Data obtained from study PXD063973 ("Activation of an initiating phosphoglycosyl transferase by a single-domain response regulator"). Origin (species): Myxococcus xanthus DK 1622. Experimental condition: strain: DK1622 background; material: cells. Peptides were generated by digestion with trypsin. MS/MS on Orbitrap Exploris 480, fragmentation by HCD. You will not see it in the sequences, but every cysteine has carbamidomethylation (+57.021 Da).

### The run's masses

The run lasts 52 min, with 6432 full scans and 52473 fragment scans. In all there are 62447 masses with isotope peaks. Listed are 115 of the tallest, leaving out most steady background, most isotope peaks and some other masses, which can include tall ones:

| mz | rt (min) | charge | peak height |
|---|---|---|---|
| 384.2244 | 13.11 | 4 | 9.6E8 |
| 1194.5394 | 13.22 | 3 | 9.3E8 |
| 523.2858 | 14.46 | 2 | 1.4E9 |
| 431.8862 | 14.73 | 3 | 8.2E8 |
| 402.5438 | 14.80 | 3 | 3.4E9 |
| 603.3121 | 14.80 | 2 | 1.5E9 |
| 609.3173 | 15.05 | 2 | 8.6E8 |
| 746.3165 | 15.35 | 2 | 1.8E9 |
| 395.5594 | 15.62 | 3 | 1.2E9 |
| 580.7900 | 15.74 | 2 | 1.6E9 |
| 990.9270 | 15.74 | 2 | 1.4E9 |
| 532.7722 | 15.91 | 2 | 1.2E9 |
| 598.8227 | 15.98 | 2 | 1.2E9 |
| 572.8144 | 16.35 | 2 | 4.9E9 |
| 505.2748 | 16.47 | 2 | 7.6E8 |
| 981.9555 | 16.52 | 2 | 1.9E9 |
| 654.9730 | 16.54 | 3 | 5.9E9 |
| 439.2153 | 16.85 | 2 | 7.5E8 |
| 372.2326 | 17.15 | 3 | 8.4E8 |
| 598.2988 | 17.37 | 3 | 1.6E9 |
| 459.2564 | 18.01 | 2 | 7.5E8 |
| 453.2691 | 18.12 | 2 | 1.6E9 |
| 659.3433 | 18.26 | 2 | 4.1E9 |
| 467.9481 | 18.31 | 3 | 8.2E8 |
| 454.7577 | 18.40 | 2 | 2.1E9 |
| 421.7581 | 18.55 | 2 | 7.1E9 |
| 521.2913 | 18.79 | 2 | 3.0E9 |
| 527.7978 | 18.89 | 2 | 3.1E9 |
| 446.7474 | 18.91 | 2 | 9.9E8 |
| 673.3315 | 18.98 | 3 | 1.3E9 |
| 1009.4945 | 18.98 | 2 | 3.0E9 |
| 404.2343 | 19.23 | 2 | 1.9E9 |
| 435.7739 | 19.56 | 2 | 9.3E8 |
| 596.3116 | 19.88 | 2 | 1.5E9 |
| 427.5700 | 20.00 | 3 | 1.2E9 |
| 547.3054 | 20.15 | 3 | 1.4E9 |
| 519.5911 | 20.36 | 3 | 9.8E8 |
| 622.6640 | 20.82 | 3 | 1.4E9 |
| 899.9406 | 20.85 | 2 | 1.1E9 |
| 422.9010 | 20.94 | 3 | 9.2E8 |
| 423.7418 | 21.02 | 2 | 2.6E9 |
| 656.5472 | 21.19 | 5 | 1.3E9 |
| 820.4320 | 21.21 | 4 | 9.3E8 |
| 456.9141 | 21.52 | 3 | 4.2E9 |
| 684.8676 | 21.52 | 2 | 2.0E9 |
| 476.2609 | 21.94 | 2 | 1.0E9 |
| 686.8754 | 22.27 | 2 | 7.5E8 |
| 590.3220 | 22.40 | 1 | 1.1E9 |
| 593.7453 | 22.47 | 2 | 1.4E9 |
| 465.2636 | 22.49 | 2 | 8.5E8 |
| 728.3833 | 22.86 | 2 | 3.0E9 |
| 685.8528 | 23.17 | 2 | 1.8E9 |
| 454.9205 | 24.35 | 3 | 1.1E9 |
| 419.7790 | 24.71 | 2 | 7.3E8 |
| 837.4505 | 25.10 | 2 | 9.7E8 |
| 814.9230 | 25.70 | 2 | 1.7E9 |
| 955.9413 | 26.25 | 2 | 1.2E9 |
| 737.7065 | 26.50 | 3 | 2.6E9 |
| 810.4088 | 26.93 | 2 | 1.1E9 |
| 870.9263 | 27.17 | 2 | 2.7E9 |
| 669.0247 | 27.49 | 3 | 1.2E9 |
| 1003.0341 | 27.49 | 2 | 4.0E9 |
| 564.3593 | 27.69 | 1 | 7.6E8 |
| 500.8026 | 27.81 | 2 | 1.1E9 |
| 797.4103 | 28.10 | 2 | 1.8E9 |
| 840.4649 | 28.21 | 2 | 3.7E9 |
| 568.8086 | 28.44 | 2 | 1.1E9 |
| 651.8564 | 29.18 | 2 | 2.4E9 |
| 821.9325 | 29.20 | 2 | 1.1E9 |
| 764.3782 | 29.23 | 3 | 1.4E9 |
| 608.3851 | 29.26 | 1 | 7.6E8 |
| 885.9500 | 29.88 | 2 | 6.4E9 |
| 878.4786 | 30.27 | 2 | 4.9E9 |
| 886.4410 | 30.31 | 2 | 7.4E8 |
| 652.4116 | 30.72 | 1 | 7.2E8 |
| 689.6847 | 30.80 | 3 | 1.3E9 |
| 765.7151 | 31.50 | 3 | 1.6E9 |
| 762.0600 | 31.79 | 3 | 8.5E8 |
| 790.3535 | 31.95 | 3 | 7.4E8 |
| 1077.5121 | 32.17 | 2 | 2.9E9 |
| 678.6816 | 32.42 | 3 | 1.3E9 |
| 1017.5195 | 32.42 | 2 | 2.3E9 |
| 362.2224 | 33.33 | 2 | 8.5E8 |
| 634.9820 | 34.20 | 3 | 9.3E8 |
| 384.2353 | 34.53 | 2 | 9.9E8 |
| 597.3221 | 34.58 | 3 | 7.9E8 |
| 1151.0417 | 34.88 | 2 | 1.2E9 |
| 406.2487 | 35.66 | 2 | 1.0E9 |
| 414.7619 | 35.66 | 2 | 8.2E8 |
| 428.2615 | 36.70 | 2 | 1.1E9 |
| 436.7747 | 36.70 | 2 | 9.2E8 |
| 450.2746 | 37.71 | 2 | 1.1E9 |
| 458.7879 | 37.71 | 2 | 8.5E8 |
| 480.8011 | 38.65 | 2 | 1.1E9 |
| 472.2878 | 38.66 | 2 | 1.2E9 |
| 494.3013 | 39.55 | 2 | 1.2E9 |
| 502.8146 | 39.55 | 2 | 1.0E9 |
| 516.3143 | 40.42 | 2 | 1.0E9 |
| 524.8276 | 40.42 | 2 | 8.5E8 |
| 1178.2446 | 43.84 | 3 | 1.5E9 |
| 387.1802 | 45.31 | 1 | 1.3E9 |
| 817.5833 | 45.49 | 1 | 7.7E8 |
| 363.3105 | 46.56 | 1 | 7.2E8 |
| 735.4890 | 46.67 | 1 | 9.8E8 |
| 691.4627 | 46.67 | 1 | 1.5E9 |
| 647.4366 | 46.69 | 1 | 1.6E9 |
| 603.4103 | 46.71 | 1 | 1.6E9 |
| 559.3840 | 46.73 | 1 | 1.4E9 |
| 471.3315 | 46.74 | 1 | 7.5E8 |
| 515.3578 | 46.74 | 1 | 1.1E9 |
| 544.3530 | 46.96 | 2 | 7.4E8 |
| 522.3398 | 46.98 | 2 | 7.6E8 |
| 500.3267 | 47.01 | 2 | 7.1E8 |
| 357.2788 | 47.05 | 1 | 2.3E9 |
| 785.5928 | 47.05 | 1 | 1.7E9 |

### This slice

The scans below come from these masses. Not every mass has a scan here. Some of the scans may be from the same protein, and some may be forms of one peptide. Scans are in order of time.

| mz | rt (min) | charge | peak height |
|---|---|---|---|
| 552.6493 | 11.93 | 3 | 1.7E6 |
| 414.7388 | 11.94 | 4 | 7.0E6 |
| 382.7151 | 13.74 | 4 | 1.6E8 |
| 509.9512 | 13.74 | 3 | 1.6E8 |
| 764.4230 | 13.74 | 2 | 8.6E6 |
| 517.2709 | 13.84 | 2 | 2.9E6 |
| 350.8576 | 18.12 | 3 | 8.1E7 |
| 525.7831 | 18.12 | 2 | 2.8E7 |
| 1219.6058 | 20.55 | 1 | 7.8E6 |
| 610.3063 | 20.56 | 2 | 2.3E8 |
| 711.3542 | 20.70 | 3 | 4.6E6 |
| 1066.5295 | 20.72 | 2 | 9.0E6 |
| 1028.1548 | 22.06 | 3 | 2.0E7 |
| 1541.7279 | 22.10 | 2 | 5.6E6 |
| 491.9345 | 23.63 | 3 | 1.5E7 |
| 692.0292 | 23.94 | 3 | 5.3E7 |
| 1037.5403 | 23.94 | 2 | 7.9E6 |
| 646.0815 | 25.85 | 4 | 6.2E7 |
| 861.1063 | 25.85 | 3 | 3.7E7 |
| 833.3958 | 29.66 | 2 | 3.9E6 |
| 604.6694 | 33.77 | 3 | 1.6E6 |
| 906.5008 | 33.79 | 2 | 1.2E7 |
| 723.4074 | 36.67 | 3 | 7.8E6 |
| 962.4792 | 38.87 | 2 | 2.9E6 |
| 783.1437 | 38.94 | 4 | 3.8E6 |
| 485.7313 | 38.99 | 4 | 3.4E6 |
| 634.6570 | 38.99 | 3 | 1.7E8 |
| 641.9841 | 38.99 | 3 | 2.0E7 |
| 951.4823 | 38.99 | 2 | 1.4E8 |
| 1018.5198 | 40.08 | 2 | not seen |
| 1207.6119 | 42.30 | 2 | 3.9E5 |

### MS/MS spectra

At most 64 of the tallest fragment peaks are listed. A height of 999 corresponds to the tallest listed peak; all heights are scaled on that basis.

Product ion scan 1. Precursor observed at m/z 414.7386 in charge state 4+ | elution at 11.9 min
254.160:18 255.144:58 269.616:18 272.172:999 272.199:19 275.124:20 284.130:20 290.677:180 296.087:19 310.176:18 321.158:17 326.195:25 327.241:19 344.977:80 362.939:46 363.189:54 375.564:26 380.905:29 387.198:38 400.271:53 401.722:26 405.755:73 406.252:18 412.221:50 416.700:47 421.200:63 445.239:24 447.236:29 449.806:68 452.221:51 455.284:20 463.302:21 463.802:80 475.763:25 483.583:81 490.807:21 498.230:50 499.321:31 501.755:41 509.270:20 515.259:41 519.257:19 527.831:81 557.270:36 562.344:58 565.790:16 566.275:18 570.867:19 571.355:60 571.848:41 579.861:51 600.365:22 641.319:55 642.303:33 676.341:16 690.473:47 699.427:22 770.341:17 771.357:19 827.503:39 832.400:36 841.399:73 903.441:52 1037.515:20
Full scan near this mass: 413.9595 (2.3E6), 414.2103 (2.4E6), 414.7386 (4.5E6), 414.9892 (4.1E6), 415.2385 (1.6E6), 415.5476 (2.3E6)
Assignment: KVVLLHHVAGSQDPR
ID confidence: 99%
Source protein: Conserved domain protein (MXAN_3291, Q1D783)
Assignments:
- y2-H2O, 254.160
- y2-NH3, 255.144
- y2, 272.172
- int. HH, 275.124
- y6-H2O 2+, 321.158
- b3, 327.241
- y3, 387.198
- b7-NH3 2+, 405.755
- b8-NH3 2+, 455.284
- int. VLLH, 463.302
- b8 2+, 463.802
- b9-NH3 2+, 490.807
- y4-NH3, 498.230
- b9 2+, 499.321
- y4, 515.259
- b10 2+, 527.831
- b11-H2O 2+, 562.344
- b6, 690.473
Probable co-eluting peptide: GFPAKDPVAEGHHYK, charge 4, m/z 413.96; its peaks: y2 310.176, y3 447.236, y5 641.319, y7 841.399, y9 1037.515

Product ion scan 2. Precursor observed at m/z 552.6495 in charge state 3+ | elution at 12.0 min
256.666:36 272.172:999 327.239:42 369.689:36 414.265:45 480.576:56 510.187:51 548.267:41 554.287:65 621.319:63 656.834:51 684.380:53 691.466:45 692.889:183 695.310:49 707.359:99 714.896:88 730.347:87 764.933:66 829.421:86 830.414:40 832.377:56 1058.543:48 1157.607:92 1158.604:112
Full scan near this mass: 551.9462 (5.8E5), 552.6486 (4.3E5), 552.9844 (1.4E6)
Assignment: KVVLLHHVAGSQDPR
ID confidence: 90%
Source protein: Conserved domain protein (MXAN_3291, Q1D783)
Assignments:
- y2, 272.172
- b3, 327.239
- b7 2+, 414.265
- y12-NH3 2+, 656.834
- b13-NH3 2+, 684.380
- b13 2+, 692.889
- y13 2+, 714.896
- y7, 730.347
- y8, 829.421

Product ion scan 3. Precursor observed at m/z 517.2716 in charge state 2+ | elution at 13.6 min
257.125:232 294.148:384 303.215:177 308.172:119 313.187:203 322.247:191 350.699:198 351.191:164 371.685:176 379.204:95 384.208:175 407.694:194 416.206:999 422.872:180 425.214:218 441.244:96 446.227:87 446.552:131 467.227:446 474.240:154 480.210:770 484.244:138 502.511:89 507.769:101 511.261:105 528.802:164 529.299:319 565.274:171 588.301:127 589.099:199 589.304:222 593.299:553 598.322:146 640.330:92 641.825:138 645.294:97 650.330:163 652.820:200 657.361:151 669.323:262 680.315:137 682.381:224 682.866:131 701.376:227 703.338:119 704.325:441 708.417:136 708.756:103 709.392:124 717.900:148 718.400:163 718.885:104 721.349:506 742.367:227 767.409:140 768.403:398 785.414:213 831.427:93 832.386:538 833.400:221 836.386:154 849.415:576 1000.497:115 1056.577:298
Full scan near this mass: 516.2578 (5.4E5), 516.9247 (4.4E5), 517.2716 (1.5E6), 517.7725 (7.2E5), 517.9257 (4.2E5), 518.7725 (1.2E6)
Assignment: AIQQLGEM(ox)K
ID confidence: 99%
Source protein: Conserved domain protein (MXAN_3291, Q1D783)
Assignments:
- y2, 294.148
- b3, 313.187
- y7-H2O 2+, 416.206
- y7 2+, 425.214
- b4, 441.244
- y4, 480.210
- y5-CH4SO, 529.299
- y5, 593.299
- y6-CH4SO, 657.361
- y6-H2O, 703.338
- y6-NH3, 704.325
- y6, 721.349
- y7-CH4SO, 785.414
- y7-NH3, 832.386
- y7, 849.415

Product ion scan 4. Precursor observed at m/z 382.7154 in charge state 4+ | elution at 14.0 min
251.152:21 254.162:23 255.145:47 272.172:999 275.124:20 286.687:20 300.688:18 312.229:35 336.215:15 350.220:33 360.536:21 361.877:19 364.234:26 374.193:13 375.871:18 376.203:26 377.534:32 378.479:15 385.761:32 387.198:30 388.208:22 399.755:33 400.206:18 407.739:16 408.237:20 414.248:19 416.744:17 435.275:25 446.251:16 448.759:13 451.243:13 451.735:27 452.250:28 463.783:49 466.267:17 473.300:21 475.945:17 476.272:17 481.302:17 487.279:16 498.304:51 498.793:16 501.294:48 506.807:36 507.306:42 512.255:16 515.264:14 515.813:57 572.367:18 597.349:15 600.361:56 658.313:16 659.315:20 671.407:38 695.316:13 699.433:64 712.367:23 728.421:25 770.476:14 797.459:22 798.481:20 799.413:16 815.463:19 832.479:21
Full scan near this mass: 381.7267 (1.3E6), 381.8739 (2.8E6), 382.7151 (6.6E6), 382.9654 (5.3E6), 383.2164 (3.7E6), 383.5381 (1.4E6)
Relative to scan 1, this peptide measures about 128.09 Da lighter. Recurring here: scan 1's y2, y3 and y4. Shifted by that mass, divided by the ion's charge: scan 1's b8 2+ to 399.755 (b7 2+ here), b9 2+ to 435.275 (b8 2+ here), b10 2+ to 463.783 (b9 2+ here).
Assignment: VVLLHHVAGSQDPR
ID confidence: 99%
Source protein: Conserved domain protein (MXAN_3291, Q1D783)
Assignments:
- int. LH, 251.152
- y2-H2O, 254.162
- y2-NH3, 255.145
- y2, 272.172
- int. HH, 275.124
- b3, 312.229
- b6 2+, 350.220
- int. LLH, 364.234
- int. HHV, 374.193
- y3, 387.198
- int. LHH, 388.208
- b7 2+, 399.755
- b8 2+, 435.275
- b9 2+, 463.783
- int. LHHV, 487.279
- int. LLHH, 501.294
- b10 2+, 507.306
- y4, 515.264
- y6, 659.315
- b6, 699.433

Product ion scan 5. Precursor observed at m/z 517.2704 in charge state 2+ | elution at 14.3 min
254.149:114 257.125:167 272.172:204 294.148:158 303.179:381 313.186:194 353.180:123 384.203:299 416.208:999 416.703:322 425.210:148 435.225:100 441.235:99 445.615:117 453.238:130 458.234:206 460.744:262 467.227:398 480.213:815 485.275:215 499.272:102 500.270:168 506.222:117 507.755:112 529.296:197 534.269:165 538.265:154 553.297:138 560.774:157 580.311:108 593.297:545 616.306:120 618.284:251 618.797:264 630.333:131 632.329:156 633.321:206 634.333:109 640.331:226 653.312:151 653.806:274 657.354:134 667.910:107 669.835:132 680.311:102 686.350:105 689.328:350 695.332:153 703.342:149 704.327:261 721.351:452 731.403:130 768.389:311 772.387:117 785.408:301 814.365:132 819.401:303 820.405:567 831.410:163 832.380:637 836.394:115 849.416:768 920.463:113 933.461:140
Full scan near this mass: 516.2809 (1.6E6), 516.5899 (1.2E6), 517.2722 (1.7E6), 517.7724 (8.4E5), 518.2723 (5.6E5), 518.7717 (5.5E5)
Same precursor as scan 3. Shared peaks include that scan's b3, y2, y4, y5, y6, y7 and y7 2+.
Assignment: AIQQLGEM(ox)K
ID confidence: 99%
Source protein: Conserved domain protein (MXAN_3291, Q1D783)
Assignments:
- y2, 294.148
- b3, 313.186
- y7-H2O 2+, 416.208
- y7 2+, 425.210
- y4, 480.213
- prec-CH4SO 2+, 485.275
- y5-CH4SO, 529.296
- y5, 593.297
- y6-CH4SO, 657.354
- y6-H2O, 703.342
- y6-NH3, 704.327
- y6, 721.351
- y7-H2O, 831.410
- y7-NH3, 832.380
- y7, 849.416

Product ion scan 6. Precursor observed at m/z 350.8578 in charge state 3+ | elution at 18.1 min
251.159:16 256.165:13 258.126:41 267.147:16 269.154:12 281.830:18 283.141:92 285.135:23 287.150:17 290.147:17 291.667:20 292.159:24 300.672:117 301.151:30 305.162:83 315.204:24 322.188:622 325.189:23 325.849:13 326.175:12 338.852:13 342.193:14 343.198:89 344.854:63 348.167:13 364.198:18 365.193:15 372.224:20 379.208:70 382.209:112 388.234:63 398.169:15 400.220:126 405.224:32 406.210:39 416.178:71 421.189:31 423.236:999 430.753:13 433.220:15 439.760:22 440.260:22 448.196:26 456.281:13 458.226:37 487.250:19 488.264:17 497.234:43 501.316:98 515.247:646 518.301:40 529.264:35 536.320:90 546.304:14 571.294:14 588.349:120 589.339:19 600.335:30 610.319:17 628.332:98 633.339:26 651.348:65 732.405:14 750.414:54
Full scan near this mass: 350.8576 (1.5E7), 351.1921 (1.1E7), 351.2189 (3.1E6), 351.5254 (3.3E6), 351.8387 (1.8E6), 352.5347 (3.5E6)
Assignment: GDKVDITFR
ID confidence: 99%
Source protein: Uncharacterized protein (MXAN_3716, Q1D621)
Assignments:
- b5 2+, 258.126
- b3-H2O, 283.141
- b3, 301.151
- y2-NH3, 305.162
- y2, 322.188
- y5 2+, 326.175
- int. DKV, 343.198
- prec-H2O 3+, 344.854
- b7 2+, 365.193
- a4, 372.224
- b4-H2O, 382.209
- b4, 400.220
- y3-H2O, 405.224
- y3-NH3, 406.210
- y3, 423.236
- y7-H2O 2+, 430.753
- y7 2+, 439.760
- y7 2+ 13C, 440.260
- int. KVDI, 456.281
- int. DKVD, 458.226
- a5, 487.250
- y8-H2O 2+, 488.264
- b5-H2O, 497.234
- b5, 515.247
- y4, 536.320
- a6, 600.335
- b6-H2O, 610.319
- b6, 628.332
- y5-H2O, 633.339
- y5, 651.348
- y6-H2O, 732.405
- y6, 750.414

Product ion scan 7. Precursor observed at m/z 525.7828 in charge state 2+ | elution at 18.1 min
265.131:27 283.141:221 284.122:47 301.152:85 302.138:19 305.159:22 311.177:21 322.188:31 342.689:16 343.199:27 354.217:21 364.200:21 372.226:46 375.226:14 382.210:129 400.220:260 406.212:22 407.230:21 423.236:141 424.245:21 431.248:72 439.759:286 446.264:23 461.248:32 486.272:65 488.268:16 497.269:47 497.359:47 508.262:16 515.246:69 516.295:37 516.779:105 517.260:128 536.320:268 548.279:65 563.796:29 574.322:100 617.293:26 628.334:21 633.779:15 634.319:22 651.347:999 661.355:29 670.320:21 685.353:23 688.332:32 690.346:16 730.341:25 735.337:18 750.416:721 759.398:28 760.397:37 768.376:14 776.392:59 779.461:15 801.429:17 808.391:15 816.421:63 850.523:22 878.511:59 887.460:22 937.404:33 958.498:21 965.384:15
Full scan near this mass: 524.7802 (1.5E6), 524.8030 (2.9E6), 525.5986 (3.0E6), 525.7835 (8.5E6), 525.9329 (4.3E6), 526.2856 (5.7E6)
The same neutral mass as scan 6, in a different charge state and at about the same time. Recurring here: that scan's b5, b6, y2, y3, y4, y5, y6 and y7 2+.
Assignment: GDKVDITFR
ID confidence: 99%
Source protein: Uncharacterized protein (MXAN_3716, Q1D621)
Assignments:
- b3-H2O, 283.141
- b3-NH3, 284.122
- b3, 301.152
- y2-NH3, 305.159
- y2, 322.188
- int. DKV, 343.199
- a4, 372.226
- b4-H2O, 382.210
- b4, 400.220
- y3-NH3, 406.212
- y3, 423.236
- y7-NH3 2+, 431.248
- y7 2+, 439.759
- y8-H2O 2+, 488.268
- y8 2+, 497.269
- b5, 515.246
- prec-H2O 2+, 516.779
- y4, 536.320
- b6, 628.334
- y5-NH3, 634.319
- y5, 651.347
- y6, 750.416
- y7, 878.511
Probable co-eluting peptide: ATEFPAAAGGQGAAEVK, charge 3, m/z 525.60; its peaks: y3 375.226, y4 446.264, y6 574.322, b6 617.293, b7 688.332, y8 759.398, y9 816.421, y10 887.460, y11 958.498

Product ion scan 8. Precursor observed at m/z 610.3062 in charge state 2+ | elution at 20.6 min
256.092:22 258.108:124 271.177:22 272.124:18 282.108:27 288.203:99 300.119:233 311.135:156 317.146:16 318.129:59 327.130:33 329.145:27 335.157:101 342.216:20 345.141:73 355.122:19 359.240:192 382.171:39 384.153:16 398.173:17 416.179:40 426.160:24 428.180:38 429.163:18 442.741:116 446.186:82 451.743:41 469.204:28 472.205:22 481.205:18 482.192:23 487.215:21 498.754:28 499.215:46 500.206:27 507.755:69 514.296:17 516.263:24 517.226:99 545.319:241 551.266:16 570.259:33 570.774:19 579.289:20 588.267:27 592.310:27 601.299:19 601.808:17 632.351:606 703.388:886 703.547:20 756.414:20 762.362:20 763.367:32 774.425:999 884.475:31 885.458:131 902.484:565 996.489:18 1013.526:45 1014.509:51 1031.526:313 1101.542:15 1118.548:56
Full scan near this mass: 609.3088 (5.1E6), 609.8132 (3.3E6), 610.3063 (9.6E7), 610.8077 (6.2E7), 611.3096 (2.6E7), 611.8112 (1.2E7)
Assignment: TSEQAASWALR
ID confidence: 99%
Source protein: Conserved domain protein (MXAN_3291, Q1D783)
Assignments:
- int. EQ, 258.108
- y2-NH3, 271.177
- y2, 288.203
- b3-H2O, 300.119
- int. EQA-H2O, 311.135
- b3, 318.129
- int. SEQ-H2O, 327.130
- int. EQA, 329.145
- y3-NH3, 342.216
- int. SEQ, 345.141
- y3, 359.240
- int. SEQA, 416.179
- b4-H2O, 428.180
- b4-NH3, 429.163
- y8-H2O 2+, 442.741
- b4, 446.186
- y8 2+, 451.743
- b5-H2O, 499.215
- y9-NH3 2+, 507.755
- y9 2+, 516.263
- b5, 517.226
- y4, 545.319
- y10-NH3 2+, 551.266
- b6, 588.267
- prec-H2O 2+, 601.299
- y5, 632.351
- y6, 703.388
- y7-H2O, 756.414
- y7, 774.425
- y8-H2O, 884.475
- y8-NH3, 885.458
- y8, 902.484
- y9-NH3, 1014.509
- y9, 1031.526
- y10-NH3, 1101.542
- y10, 1118.548

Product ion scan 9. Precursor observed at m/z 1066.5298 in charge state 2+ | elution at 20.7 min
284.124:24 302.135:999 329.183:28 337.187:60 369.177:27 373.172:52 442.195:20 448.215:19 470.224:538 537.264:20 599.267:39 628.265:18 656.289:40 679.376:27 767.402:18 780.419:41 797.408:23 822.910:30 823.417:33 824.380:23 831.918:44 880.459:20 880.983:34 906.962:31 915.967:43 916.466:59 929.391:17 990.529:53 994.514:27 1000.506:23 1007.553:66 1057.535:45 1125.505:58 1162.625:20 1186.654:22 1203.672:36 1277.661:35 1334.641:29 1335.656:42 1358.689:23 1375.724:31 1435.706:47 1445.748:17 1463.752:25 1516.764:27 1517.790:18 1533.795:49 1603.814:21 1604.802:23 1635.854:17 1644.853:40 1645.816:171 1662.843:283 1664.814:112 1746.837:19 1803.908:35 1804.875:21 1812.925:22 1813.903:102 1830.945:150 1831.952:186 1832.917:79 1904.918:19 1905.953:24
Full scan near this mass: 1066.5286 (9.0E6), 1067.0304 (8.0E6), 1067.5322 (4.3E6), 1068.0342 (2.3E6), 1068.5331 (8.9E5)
Assignment: QVTGPADKPLPVGDSAEPAPAD
ID confidence: 99%
Source protein: Uncharacterized protein (MXAN_3716, Q1D621)
Assignments:
- y3-H2O, 284.124
- y3, 302.135
- b3, 329.183
- int. PAPA, 337.187
- b4-NH3, 369.177
- y4, 373.172
- y5, 470.224
- b6-NH3, 537.264
- y6, 599.267
- b16 2+, 767.402
- b8, 797.408
- b17-H2O 2+, 822.910
- b17-NH3 2+, 823.417
- b17 2+, 831.918
- b18 2+, 880.459
- b19-H2O 2+, 906.962
- b19 2+, 915.967
- b19 2+ 13C, 916.466
- y10, 929.391
- b10-NH3, 990.529
- b10, 1007.553
- prec-H2O 2+, 1057.535
- y12, 1125.505
- b12-NH3, 1186.654
- b12, 1203.672
- y14, 1335.656
- b14-NH3, 1358.689
- b14, 1375.724
- b15-NH3, 1445.748
- y15, 1463.752
- b16-NH3, 1516.764
- b16, 1533.795
- b17-H2O, 1644.853
- b17-NH3, 1645.816
- b17, 1662.843
- y18, 1746.837
- y19, 1803.908
- b19-H2O, 1812.925
- b19-NH3, 1813.903
- b19, 1830.945
- b19 13C, 1831.952
- y20, 1904.918

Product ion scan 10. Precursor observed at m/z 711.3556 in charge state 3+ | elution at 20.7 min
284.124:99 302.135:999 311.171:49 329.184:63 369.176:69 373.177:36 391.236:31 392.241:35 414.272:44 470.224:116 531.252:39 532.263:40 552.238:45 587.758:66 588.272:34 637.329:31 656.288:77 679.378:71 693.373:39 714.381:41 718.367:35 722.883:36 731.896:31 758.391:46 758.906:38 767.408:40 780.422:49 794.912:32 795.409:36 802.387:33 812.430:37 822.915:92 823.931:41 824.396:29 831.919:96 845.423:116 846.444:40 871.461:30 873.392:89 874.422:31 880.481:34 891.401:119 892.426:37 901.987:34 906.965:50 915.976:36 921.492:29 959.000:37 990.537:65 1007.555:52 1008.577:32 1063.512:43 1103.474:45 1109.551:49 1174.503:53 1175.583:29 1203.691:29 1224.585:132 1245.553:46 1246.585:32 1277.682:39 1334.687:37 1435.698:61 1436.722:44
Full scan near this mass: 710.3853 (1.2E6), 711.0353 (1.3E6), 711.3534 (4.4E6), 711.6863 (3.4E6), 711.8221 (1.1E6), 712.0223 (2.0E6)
Same neutral mass as scan 9, in a different charge state and at about the same time. Shared peaks include scan 9's b10, b12, b16 2+, b17 2+, b19 2+, y3, y4 and y5.
Assignment: QVTGPADKPLPVGDSAEPAPAD
ID confidence: 90%
Source protein: Uncharacterized protein (MXAN_3716, Q1D621)
Assignments:
- y3-H2O, 284.124
- y3, 302.135
- b3-H2O, 311.171
- b3, 329.184
- b4-NH3, 369.176
- y4, 373.177
- y5, 470.224
- b15-H2O 2+, 722.883
- b15 2+, 731.896
- b16-H2O 2+, 758.391
- b16 2+, 767.408
- b17-H2O 2+, 822.915
- b17 2+, 831.919
- b18-H2O 2+, 871.461
- b19-H2O 2+, 906.965
- b19 2+, 915.976
- b10-NH3, 990.537
- b10, 1007.555
- b12, 1203.691

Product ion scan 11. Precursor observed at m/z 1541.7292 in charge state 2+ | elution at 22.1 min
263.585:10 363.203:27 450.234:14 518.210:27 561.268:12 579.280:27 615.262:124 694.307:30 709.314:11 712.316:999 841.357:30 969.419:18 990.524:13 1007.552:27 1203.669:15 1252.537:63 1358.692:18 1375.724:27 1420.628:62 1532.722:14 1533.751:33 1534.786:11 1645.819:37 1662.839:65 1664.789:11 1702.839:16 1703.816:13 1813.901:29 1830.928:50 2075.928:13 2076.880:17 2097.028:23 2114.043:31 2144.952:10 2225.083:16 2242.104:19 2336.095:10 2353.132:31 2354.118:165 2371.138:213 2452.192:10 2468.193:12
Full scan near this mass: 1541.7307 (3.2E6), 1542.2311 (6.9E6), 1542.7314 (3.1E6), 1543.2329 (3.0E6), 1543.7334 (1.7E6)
Relative to scan 9, this peptide measures about 950.40 Da heavier. Shared peaks include that scan's b10, b12, b14, b17 and b19. Shifted by that mass: that scan's y3 to 1252.537 (y13 here), y5 to 1420.628 (y15 here), y12 to 2075.928 (y22 here).
Assignment: QVTGPADKPLPVGDSAEPAPADGAEPPPASED
ID confidence: 90%
Source protein: Uncharacterized protein (MXAN_3716, Q1D621)
Assignments:
- int. PPPA, 363.203
- int. PPPAS, 450.234
- y5, 518.210
- int. PPPASE, 579.280
- y6, 615.262
- y7-H2O, 694.307
- y7, 712.316
- y8, 841.357
- y10, 969.419
- b10-NH3, 990.524
- b10, 1007.552
- b12, 1203.669
- y13, 1252.537
- b14-NH3, 1358.692
- b14, 1375.724
- y15, 1420.628
- prec-H2O 2+, 1532.722
- b17-NH3, 1645.819
- b17, 1662.839
- b19-NH3, 1813.901
- b19, 1830.928
- y22, 2075.928
- b22-NH3, 2097.028
- b22, 2114.043
- b24-NH3, 2225.083
- b24, 2242.104
- b25-H2O, 2353.132
- b25-NH3, 2354.118
- b25, 2371.138
- b26, 2468.193

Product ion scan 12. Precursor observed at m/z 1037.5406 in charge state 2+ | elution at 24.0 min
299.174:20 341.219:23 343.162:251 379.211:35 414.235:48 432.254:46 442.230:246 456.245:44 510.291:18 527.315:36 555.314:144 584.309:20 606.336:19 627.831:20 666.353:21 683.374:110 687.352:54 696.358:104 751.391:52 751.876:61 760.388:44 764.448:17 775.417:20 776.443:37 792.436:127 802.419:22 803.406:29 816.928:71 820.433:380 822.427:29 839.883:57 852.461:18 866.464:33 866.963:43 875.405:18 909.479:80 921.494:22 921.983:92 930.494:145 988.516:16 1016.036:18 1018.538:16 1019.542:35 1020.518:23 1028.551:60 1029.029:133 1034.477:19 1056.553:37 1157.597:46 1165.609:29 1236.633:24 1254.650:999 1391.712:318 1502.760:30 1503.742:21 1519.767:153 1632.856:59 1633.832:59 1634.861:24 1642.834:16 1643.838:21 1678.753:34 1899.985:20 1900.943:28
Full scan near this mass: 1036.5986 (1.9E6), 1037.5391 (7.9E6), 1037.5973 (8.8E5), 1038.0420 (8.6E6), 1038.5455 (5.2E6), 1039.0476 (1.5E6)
Assignment: VDQVIQHPTFGTGYVSAVR
ID confidence: 99%
Source protein: Uncharacterized protein (MXAN_3716, Q1D621)
Assignments:
- int. QVI, 341.219
- b3, 343.162
- int. IQH, 379.211
- a4, 414.235
- y4, 432.254
- b4, 442.230
- int. DQVI, 456.245
- b5, 555.314
- y12 2+, 627.831
- b6-NH3, 666.353
- b6, 683.374
- y13-H2O 2+, 687.352
- y13 2+, 696.358
- y14-NH3 2+, 751.876
- y14 2+, 760.388
- a7, 792.436
- b7-H2O, 802.419
- b7-NH3, 803.406
- y15 2+, 816.928
- b7, 820.433
- y8, 852.461
- y16 2+, 866.464
- y16 2+ 13C, 866.963
- y9, 909.479
- y17-H2O 2+, 921.494
- y17-NH3 2+, 921.983
- y17 2+, 930.494
- b9, 1018.538
- prec-NH3 2+, 1029.029
- y10, 1056.553
- y11, 1157.597
- b10, 1165.609
- y12-H2O, 1236.633
- y12, 1254.650
- y13, 1391.712
- y14, 1519.767
- y15, 1632.856
- b15, 1642.834
- b15 13C, 1643.838

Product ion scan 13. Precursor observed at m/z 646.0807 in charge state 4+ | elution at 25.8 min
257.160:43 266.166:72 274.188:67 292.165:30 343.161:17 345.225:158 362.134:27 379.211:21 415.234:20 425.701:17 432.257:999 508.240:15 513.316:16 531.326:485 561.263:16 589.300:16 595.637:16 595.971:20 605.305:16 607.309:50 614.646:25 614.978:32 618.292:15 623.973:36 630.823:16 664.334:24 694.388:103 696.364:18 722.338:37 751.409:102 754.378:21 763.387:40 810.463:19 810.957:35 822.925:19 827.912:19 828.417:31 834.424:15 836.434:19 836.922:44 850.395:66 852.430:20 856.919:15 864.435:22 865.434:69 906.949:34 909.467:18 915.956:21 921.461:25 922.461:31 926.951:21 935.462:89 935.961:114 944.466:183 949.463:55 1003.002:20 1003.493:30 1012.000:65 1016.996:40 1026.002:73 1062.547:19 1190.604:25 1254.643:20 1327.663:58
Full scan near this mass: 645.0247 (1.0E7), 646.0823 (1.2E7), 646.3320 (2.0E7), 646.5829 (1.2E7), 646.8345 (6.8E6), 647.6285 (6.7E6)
Compared with scan 12, this peptide measures about 507.23 Da heavier. Recurring here: scan 12's y4, y12 and y13 2+. Shifted by that mass: that scan's b3 to 850.395 (b7 here), b4 to 949.463 (b8 here), b5 to 1062.547 (b9 here), b6 to 1190.604 (b10 here), b7 to 1327.663 (b11 here).
Assignment: DTYKVDQVIQHPTFGTGYVSAVR
ID confidence: 99%
Source protein: Uncharacterized protein (MXAN_3716, Q1D621)
Assignments:
- y2-NH3, 257.160
- y5 2+, 266.166
- y2, 274.188
- int. YK, 292.165
- int. VDQ, 343.161
- y3, 345.225
- b3-H2O, 362.134
- int. IQH, 379.211
- y4-NH3, 415.234
- b7 2+, 425.701
- y4, 432.257
- b4, 508.240
- y5-H2O, 513.316
- y5, 531.326
- int. PTFGTG, 561.263
- b5-H2O, 589.300
- b5, 607.309
- b11 2+, 664.334
- y6, 694.388
- y13 2+, 696.364
- b6, 722.338
- y7, 751.409
- b13-H2O 2+, 754.378
- b13 2+, 763.387
- b14-H2O 2+, 827.912
- b14-H2O 2+ 13C, 828.417
- b14 2+, 836.922
- b7, 850.395
- b15-NH3 2+, 856.919
- b15 2+, 865.434
- b16-H2O 2+, 906.949
- b16 2+, 915.956
- b17-H2O 2+, 935.462
- b17-NH3 2+, 935.961
- b17 2+, 944.466
- b8, 949.463
- b18-H2O 2+, 1016.996
- b18 2+, 1026.002
- b9, 1062.547
- b10, 1190.604
- y12, 1254.643
- b11, 1327.663

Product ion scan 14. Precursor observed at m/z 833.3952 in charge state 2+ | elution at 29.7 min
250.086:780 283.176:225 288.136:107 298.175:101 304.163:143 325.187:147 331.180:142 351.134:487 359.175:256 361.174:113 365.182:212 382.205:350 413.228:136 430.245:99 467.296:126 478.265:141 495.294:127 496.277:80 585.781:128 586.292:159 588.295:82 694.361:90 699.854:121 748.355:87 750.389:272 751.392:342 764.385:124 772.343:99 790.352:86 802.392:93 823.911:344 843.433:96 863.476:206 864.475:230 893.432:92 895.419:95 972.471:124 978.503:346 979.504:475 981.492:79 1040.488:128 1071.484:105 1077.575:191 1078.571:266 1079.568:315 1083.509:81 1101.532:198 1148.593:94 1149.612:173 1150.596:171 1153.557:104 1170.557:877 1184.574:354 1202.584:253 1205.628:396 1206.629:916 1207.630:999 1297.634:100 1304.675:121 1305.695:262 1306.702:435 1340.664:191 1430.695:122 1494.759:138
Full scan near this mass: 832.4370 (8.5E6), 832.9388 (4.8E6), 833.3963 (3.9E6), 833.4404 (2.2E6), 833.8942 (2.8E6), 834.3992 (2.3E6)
Assignment: LLGELTSEEETITAC
ID confidence: 90%
Source protein: Conserved domain protein (MXAN_3291, Q1D783)
Assignments:
- y2, 250.086
- y3, 351.134
- b8, 843.433
- b10-H2O, 1083.509
- b10, 1101.532
- b11-H2O, 1184.574
- b11, 1202.584
- b12-H2O, 1297.634

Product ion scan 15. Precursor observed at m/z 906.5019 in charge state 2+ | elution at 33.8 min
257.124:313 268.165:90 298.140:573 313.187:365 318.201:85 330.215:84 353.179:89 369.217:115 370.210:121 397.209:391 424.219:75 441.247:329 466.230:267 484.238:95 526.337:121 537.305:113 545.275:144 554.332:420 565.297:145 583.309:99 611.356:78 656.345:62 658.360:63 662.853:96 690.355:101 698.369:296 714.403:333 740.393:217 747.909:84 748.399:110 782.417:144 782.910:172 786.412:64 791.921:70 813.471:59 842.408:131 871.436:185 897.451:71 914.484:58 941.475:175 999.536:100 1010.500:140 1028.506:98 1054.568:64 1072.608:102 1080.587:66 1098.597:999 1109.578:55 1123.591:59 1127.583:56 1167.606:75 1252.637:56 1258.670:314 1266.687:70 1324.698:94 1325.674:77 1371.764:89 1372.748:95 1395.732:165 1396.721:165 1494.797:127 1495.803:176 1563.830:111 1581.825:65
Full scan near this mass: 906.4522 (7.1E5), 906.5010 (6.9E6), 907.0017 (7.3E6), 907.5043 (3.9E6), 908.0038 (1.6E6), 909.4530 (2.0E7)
Compared with scan 3, this peptide measures about 778.46 Da heavier. The peaks in common include scan 3's b3 and b4. Shifted by that mass: scan 3's y2 to 1072.608 (y10 here), y4 to 1258.670 (y12 here), y5 to 1371.764 (y13 here).
Assignment: AIQQLGEMKVPEAVSVL
ID confidence: 99%
Source protein: Conserved domain protein (MXAN_3291, Q1D783)
Assignments:
- int. QQ, 257.124
- int. PEA, 298.140
- b3, 313.187
- y3, 318.201
- int. IQQ, 370.210
- int. VPEA, 397.209
- b4-NH3, 424.219
- b4, 441.247
- int. PEAVS, 484.238
- a5, 526.337
- b5-NH3, 537.305
- b5, 554.332
- int. PEAVSV, 583.309
- b6, 611.356
- b12 2+, 662.853
- b13 2+, 698.369
- y7, 714.403
- b7, 740.393
- b14 2+, 747.909
- b15-H2O 2+, 782.417
- b15-NH3 2+, 782.910
- y8, 813.471
- b8, 871.436
- b9, 999.536
- y10, 1072.608
- b10-H2O, 1080.587
- b10, 1098.597
- y12, 1258.670
- b12, 1324.698
- y13, 1371.764
- b13, 1395.732
- b14, 1494.797
- b14 13C, 1495.803
- b15-H2O, 1563.830
- b15, 1581.825

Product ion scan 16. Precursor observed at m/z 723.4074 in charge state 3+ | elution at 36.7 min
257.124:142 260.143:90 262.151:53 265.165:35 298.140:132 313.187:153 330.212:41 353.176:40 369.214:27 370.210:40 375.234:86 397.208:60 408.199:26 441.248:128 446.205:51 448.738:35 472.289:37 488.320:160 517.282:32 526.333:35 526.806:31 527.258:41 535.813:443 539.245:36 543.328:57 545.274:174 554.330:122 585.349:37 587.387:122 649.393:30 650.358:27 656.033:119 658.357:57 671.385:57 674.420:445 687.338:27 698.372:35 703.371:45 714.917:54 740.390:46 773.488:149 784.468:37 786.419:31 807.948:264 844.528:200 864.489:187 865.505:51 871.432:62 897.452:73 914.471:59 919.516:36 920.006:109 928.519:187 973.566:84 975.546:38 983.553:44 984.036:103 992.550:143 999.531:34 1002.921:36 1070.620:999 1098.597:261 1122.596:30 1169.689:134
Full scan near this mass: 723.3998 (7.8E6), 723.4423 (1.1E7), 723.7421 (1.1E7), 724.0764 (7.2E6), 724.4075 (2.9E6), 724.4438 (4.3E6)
Compared with scan 15, the neutral mass is about 356.21 Da heavier. The peaks in common include scan 15's b3, b4, b5, b7, b8, b9, b10 and b13 2+. Moved by the same mass: scan 15's y3 to 674.420 (y6 here), y7 to 1070.620 (y10 here), y8 to 1169.689 (y11 here).
Assignment: AIQQLGEMKVPEAVSVLLSR
ID confidence: 99%
Source protein: Conserved domain protein (MXAN_3291, Q1D783)
Assignments:
- int. QQ, 257.124
- int. MK, 260.143
- y2, 262.151
- int. PEA, 298.140
- b3, 313.187
- int. IQQ, 370.210
- y3, 375.234
- int. VPEA, 397.208
- b4, 441.248
- int. GEMK, 446.205
- y4, 488.320
- a5, 526.333
- y10-H2O 2+, 526.806
- y10 2+, 535.813
- b5, 554.330
- y11 2+, 585.349
- y5, 587.387
- y12 2+, 649.393
- y6, 674.420
- b13 2+, 698.372
- y13 2+, 714.917
- b7, 740.390
- y7, 773.488
- y15 2+, 807.948
- y8, 844.528
- y16 2+, 864.489
- b8, 871.432
- y17-H2O 2+, 919.516
- y17-NH3 2+, 920.006
- y17 2+, 928.519
- y9, 973.566
- y18-NH3 2+, 984.036
- y18 2+, 992.550
- b9, 999.531
- y10, 1070.620
- b10, 1098.597
- y11, 1169.689

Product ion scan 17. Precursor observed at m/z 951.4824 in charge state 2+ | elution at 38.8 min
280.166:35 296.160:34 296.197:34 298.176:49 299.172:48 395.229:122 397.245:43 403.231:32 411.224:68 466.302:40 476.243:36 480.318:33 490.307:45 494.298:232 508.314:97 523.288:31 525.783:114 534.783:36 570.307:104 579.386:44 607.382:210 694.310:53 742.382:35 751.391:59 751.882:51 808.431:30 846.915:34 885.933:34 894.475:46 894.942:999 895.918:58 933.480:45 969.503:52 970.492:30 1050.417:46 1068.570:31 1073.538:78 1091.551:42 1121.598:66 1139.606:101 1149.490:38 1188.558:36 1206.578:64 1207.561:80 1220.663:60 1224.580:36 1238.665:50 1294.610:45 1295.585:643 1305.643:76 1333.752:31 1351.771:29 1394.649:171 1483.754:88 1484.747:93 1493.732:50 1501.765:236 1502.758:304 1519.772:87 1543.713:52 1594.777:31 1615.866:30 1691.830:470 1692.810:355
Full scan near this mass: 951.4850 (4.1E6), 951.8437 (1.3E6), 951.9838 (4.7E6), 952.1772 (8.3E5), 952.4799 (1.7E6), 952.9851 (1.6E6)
Assignment: IPPTVVPFLEDMSDDVK
ID confidence: 99%
Source protein: Conserved domain protein (MXAN_3291, Q1D783)
Assignments:
- int. PTV-H2O, 280.166
- int. PPT, 296.160
- int. VVP, 296.197
- int. PTV, 298.176
- int. PPTV, 395.229
- int. PTVV, 397.245
- y4, 476.243
- a5, 480.318
- b5-H2O, 490.307
- int. PPTVV, 494.298
- b5, 508.314
- a6, 579.386
- b6, 607.382
- y6, 694.310
- y16-H2O 2+, 885.933
- y16 2+, 894.942
- y11, 1295.585
- y12, 1394.649
- y13, 1493.732
- y14, 1594.777
- y15, 1691.830

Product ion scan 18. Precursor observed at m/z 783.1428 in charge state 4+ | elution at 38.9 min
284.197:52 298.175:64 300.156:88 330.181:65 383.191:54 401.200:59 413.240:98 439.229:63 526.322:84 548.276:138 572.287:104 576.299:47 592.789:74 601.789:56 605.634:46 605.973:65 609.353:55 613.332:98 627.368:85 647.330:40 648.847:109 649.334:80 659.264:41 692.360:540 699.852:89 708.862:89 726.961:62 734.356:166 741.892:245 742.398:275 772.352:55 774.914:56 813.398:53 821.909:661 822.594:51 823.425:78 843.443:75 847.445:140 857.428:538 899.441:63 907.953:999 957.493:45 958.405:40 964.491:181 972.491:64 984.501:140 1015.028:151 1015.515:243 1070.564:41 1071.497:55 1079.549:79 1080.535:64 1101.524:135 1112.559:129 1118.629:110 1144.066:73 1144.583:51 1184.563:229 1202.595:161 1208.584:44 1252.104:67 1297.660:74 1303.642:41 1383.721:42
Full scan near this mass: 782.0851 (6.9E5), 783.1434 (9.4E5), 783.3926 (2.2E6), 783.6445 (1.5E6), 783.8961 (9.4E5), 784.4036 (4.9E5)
Against scan 14, the neutral mass is about 1463.77 Da heavier. The peaks in common include scan 14's b8, b10 and b11.
Assignment: LLGELTSEEETITACVSALQHLSAHYTR
ID confidence: 99%
Source protein: Conserved domain protein (MXAN_3291, Q1D783)
Assignments:
- b3, 284.197
- int. LGE, 300.156
- int. GELT, 401.200
- b4, 413.240
- y3, 439.229
- b5, 526.322
- y14 3+, 548.276
- y4, 576.299
- y16 3+, 605.634
- y16 3+ 13C, 605.973
- b6-H2O, 609.353
- y10 2+, 613.332
- b6, 627.368
- y5, 647.330
- y11 2+, 648.847
- y12 2+, 692.360
- y6, 734.356
- y13 2+, 741.892
- y13 2+ 13C, 742.398
- y14-NH3 2+, 813.398
- y14 2+, 821.909
- b8, 843.443
- y7, 847.445
- y15 2+, 857.428
- y16-NH3 2+, 899.441
- y16 2+, 907.953
- y17 2+, 964.491
- b9, 972.491
- y8, 984.501
- y18 2+, 1015.028
- y19 2+, 1079.549
- b10, 1101.524
- y9, 1112.559
- y20 2+, 1144.066
- b11-H2O, 1184.563
- b11, 1202.595
- y21 2+, 1208.584
- y22 2+, 1252.104
- b12-H2O, 1297.660
- y12, 1383.721

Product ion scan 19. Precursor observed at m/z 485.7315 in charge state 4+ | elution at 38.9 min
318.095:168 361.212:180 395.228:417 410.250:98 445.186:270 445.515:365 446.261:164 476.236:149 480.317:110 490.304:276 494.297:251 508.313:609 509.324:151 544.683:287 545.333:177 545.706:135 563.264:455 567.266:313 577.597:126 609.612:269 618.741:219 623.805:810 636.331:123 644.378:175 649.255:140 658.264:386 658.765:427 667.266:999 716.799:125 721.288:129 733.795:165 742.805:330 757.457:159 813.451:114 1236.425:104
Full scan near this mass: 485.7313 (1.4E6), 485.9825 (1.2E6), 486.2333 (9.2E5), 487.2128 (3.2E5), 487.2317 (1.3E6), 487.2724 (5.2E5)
Assignment: IPPTVVPFLEDMSDDVK plus a calcium ion in place of two protons (+37.947 Da), site not determined
ID confidence: 40%
Competing matches: something unlisted [60%]
Source protein: Conserved domain protein (MXAN_3291, Q1D783), if the peptide is right
Assignments:
- int. SDD, 318.095
- y3, 361.212
- int. PPTV, 395.228
- y4, 476.236
- a5, 480.317
- b5-H2O, 490.304
- int. PPTVV, 494.297
- b5, 508.313
- y5, 563.264
- y10 2+, 618.741
- y11-H2O 2+, 658.264
- y11-H2O 2+ 13C, 658.765
- y11 2+, 667.266
- y12 2+, 716.799

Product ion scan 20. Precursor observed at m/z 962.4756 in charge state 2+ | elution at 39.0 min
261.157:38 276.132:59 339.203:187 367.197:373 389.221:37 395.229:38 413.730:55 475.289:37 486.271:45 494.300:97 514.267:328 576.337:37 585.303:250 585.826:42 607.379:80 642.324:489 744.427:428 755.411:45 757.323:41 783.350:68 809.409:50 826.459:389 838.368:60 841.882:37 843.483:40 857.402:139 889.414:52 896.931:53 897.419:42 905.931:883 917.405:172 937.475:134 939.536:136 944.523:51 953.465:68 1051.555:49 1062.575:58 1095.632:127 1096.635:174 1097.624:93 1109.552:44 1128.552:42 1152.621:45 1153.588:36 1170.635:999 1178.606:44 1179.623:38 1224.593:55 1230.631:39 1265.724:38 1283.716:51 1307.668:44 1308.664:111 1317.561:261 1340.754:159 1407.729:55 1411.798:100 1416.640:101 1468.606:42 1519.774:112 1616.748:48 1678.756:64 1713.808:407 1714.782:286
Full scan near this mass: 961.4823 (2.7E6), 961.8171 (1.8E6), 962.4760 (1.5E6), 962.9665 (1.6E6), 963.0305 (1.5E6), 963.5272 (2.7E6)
Assignment: IPPTVVPFLEDMSDDVK + a sodium ion in place of a proton (+21.982 Da) (site open)
ID confidence: 40%
Competing matches: something unlisted [60%]
Source protein: Conserved domain protein (MXAN_3291, Q1D783), if the peptide is right
Assignments:
- int. PPTV, 395.229
- b6, 607.379
- y15 2+, 857.402
- y16-H2O 2+, 896.931
- y16-NH3 2+, 897.419
- y16 2+, 905.931
- prec-H2O 2+, 953.465
- b11, 1230.631
- y11, 1317.561
- y12, 1416.640
- y14, 1616.748
- b15, 1678.756
- y15, 1713.808

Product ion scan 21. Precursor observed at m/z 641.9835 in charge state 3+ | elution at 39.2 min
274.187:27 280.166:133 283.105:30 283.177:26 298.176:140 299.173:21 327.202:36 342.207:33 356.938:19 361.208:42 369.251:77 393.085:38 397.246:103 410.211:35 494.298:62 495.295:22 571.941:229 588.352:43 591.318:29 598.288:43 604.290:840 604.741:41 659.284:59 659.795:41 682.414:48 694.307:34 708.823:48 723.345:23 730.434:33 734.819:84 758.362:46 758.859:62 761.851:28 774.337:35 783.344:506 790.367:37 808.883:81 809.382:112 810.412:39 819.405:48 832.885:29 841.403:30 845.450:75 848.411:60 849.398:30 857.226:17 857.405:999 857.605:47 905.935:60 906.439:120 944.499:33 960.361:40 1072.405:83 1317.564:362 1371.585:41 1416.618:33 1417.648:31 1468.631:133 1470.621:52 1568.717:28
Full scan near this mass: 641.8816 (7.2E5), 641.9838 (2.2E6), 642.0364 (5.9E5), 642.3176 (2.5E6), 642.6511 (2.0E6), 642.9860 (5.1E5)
Against scan 17, this peptide measures about 21.98 Da heavier. The peaks in common include scan 17's y6. Moved by the same mass, divided by the ion's charge: scan 17's y11 to 1317.564, y12 to 1416.618, y16 2+ to 905.935.
Assignment: IPPTVVPFLEDMSDDVK + a sodium ion in place of a proton (+21.982 Da) (site open)
ID confidence: 90%
Source protein: Conserved domain protein (MXAN_3291, Q1D783)
Assignments:
- int. PTV-H2O, 280.166
- int. PTV, 298.176
- y3, 361.208
- int. PTVV, 397.246
- int. PPTVV, 494.298
- y15 3+, 571.941
- y16 3+, 604.290
- y11 2+, 659.284
- y6, 694.307
- y12 2+, 708.823
- y13 2+, 758.362
- y13 2+ 13C, 758.859
- y14 2+, 808.883
- y14 2+ 13C, 809.382
- y15-H2O 2+, 848.411
- y15 2+, 857.405
- y16 2+, 905.935
- y16 2+ 13C, 906.439
- y8, 960.361
- y11, 1317.564
- y12, 1416.618

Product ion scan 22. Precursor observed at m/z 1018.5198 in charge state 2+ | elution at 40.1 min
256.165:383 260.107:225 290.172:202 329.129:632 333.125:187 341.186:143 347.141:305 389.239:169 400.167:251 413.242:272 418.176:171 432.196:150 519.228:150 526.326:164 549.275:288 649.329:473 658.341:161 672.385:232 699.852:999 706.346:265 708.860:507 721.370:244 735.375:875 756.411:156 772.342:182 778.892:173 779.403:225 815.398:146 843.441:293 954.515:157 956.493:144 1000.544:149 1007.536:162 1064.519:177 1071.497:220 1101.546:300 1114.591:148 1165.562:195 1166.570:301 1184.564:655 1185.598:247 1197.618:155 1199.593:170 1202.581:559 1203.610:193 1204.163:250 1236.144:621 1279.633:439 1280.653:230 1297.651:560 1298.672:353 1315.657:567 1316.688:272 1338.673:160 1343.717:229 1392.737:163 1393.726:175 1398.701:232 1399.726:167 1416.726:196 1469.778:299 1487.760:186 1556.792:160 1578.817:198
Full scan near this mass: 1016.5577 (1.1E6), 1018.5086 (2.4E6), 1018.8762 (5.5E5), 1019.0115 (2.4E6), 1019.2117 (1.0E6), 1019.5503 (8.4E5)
Compared with scan 14, the neutral mass is about 370.25 Da heavier. Recurring here: scan 14's b8, b10 and b11.
Assignment: LLGELTSEEETITACVSAL
ID confidence: 90%
Source protein: Conserved domain protein (MXAN_3291, Q1D783)
Assignments:
- y3, 290.172
- int. CVS-H2O, 329.129
- int. TAC, 333.125
- int. CVS, 347.141
- y4, 389.239
- b4, 413.242
- int. ACVS, 418.176
- int. TACV, 432.196
- b5, 526.326
- y5, 549.275
- b8, 843.441
- y10, 1064.519
- b10, 1101.546
- b11-H2O, 1184.564
- b11, 1202.581
- b12-H2O, 1297.651
- b12, 1315.657
- b13-H2O, 1398.701
- b13, 1416.726
- b14, 1487.760

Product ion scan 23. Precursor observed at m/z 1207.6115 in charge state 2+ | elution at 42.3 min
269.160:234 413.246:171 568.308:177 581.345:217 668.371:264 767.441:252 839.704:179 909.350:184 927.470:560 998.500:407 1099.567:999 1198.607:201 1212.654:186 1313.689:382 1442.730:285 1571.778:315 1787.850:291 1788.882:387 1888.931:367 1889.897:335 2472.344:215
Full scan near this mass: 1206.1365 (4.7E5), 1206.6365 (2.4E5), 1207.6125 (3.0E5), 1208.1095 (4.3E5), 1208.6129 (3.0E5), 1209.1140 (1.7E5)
Compared with scan 22, this peptide measures about 378.18 Da heavier. Shared peaks include scan 22's b4. Moved by the same mass: that scan's y3 to 668.371 (y6 here), y5 to 927.470 (y8 here), y10 to 1442.730 (y13 here).
Assignment: LLGELTSEEETITACVSALQHL
ID confidence: 99%
Source protein: Conserved domain protein (MXAN_3291, Q1D783)
Assignments:
- y2, 269.160
- b4, 413.246
- y5, 581.345
- y6, 668.371
- y7, 767.441
- y8, 927.470
- y9, 998.500
- y10, 1099.567
- prec-H2O 2+, 1198.607
- y11, 1212.654
- y12, 1313.689
- y13, 1442.730
- y14, 1571.778
- y16, 1787.850
- y17, 1888.931

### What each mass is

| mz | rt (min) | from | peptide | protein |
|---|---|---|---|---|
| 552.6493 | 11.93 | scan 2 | KVVLLHHVAGSQDPR | Conserved domain protein (Q1D783) |
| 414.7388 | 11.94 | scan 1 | KVVLLHHVAGSQDPR | Conserved domain protein (Q1D783) |
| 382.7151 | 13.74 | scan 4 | VVLLHHVAGSQDPR | Conserved domain protein (Q1D783) |
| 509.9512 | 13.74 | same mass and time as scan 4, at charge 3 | VVLLHHVAGSQDPR | Conserved domain protein (Q1D783) |
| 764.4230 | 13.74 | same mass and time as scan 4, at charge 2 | VVLLHHVAGSQDPR | Conserved domain protein (Q1D783) |
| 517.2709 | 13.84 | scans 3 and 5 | AIQQLGEM(ox)K | Conserved domain protein (Q1D783) |
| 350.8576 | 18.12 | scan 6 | GDKVDITFR | Uncharacterized protein (Q1D621) |
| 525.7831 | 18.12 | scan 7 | GDKVDITFR | Uncharacterized protein (Q1D621) |
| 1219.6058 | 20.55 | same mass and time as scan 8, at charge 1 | TSEQAASWALR | Conserved domain protein (Q1D783) |
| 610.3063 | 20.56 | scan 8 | TSEQAASWALR | Conserved domain protein (Q1D783) |
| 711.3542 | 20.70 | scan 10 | QVTGPADKPLPVGDSAEPAPAD | Uncharacterized protein (Q1D621) |
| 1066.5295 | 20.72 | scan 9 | QVTGPADKPLPVGDSAEPAPAD | Uncharacterized protein (Q1D621) |
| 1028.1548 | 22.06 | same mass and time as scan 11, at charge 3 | QVTGPADKPLPVGDSAEPAPADGAEPPPASED | Uncharacterized protein (Q1D621) |
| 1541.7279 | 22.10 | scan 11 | QVTGPADKPLPVGDSAEPAPADGAEPPPASED | Uncharacterized protein (Q1D621) |
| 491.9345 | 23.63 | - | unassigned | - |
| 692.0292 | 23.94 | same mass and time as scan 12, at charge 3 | VDQVIQHPTFGTGYVSAVR | Uncharacterized protein (Q1D621) |
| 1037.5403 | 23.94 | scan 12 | VDQVIQHPTFGTGYVSAVR | Uncharacterized protein (Q1D621) |
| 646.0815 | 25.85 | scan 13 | DTYKVDQVIQHPTFGTGYVSAVR | Uncharacterized protein (Q1D621) |
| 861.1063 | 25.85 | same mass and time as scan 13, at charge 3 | DTYKVDQVIQHPTFGTGYVSAVR | Uncharacterized protein (Q1D621) |
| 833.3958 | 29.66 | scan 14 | LLGELTSEEETITAC | Conserved domain protein (Q1D783) |
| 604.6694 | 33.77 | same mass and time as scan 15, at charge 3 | AIQQLGEMKVPEAVSVL | Conserved domain protein (Q1D783) |
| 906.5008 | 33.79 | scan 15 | AIQQLGEMKVPEAVSVL | Conserved domain protein (Q1D783) |
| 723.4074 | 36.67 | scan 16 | AIQQLGEMKVPEAVSVLLSR | Conserved domain protein (Q1D783) |
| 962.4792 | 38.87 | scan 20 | IPPTVVPFLEDMSDDVK with a sodium ion in place of a proton (+21.982 Da); the site is not settled (only a guess) | Conserved domain protein (Q1D783), if the peptide is right |
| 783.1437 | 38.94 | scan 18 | LLGELTSEEETITACVSALQHLSAHYTR | Conserved domain protein (Q1D783) |
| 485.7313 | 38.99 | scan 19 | IPPTVVPFLEDMSDDVK, carrying a calcium ion in place of two protons (+37.947 Da) at an undetermined site (only a guess) | Conserved domain protein (Q1D783), if the peptide is right |
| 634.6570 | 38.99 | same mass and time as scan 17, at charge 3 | IPPTVVPFLEDMSDDVK | Conserved domain protein (Q1D783) |
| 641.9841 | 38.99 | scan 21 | IPPTVVPFLEDMSDDVK, carrying a sodium ion in place of a proton (+21.982 Da) at an undetermined site | Conserved domain protein (Q1D783) |
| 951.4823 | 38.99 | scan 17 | IPPTVVPFLEDMSDDVK | Conserved domain protein (Q1D783) |
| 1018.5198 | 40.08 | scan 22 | LLGELTSEEETITACVSAL | Conserved domain protein (Q1D783) |
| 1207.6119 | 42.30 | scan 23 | LLGELTSEEETITACVSALQHL | Conserved domain protein (Q1D783) |

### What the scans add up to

- Scans 1, 2, 3, 4, 5, 8, 14, 15, 16, 17, 18, 21, 22 and 23: 11 peptides of Conserved domain protein (MXAN_3291, Q1D783). These scans cover residues 36-55, 95-133 and 138-169 of its 243 residues. Scans 19 and 20 may belong here too.
- Scans 6, 7, 9, 10, 11, 12 and 13: 5 peptides of Uncharacterized protein (MXAN_3716, Q1D621). These scans cover residues 149-180 and 206-237 of its 237 residues.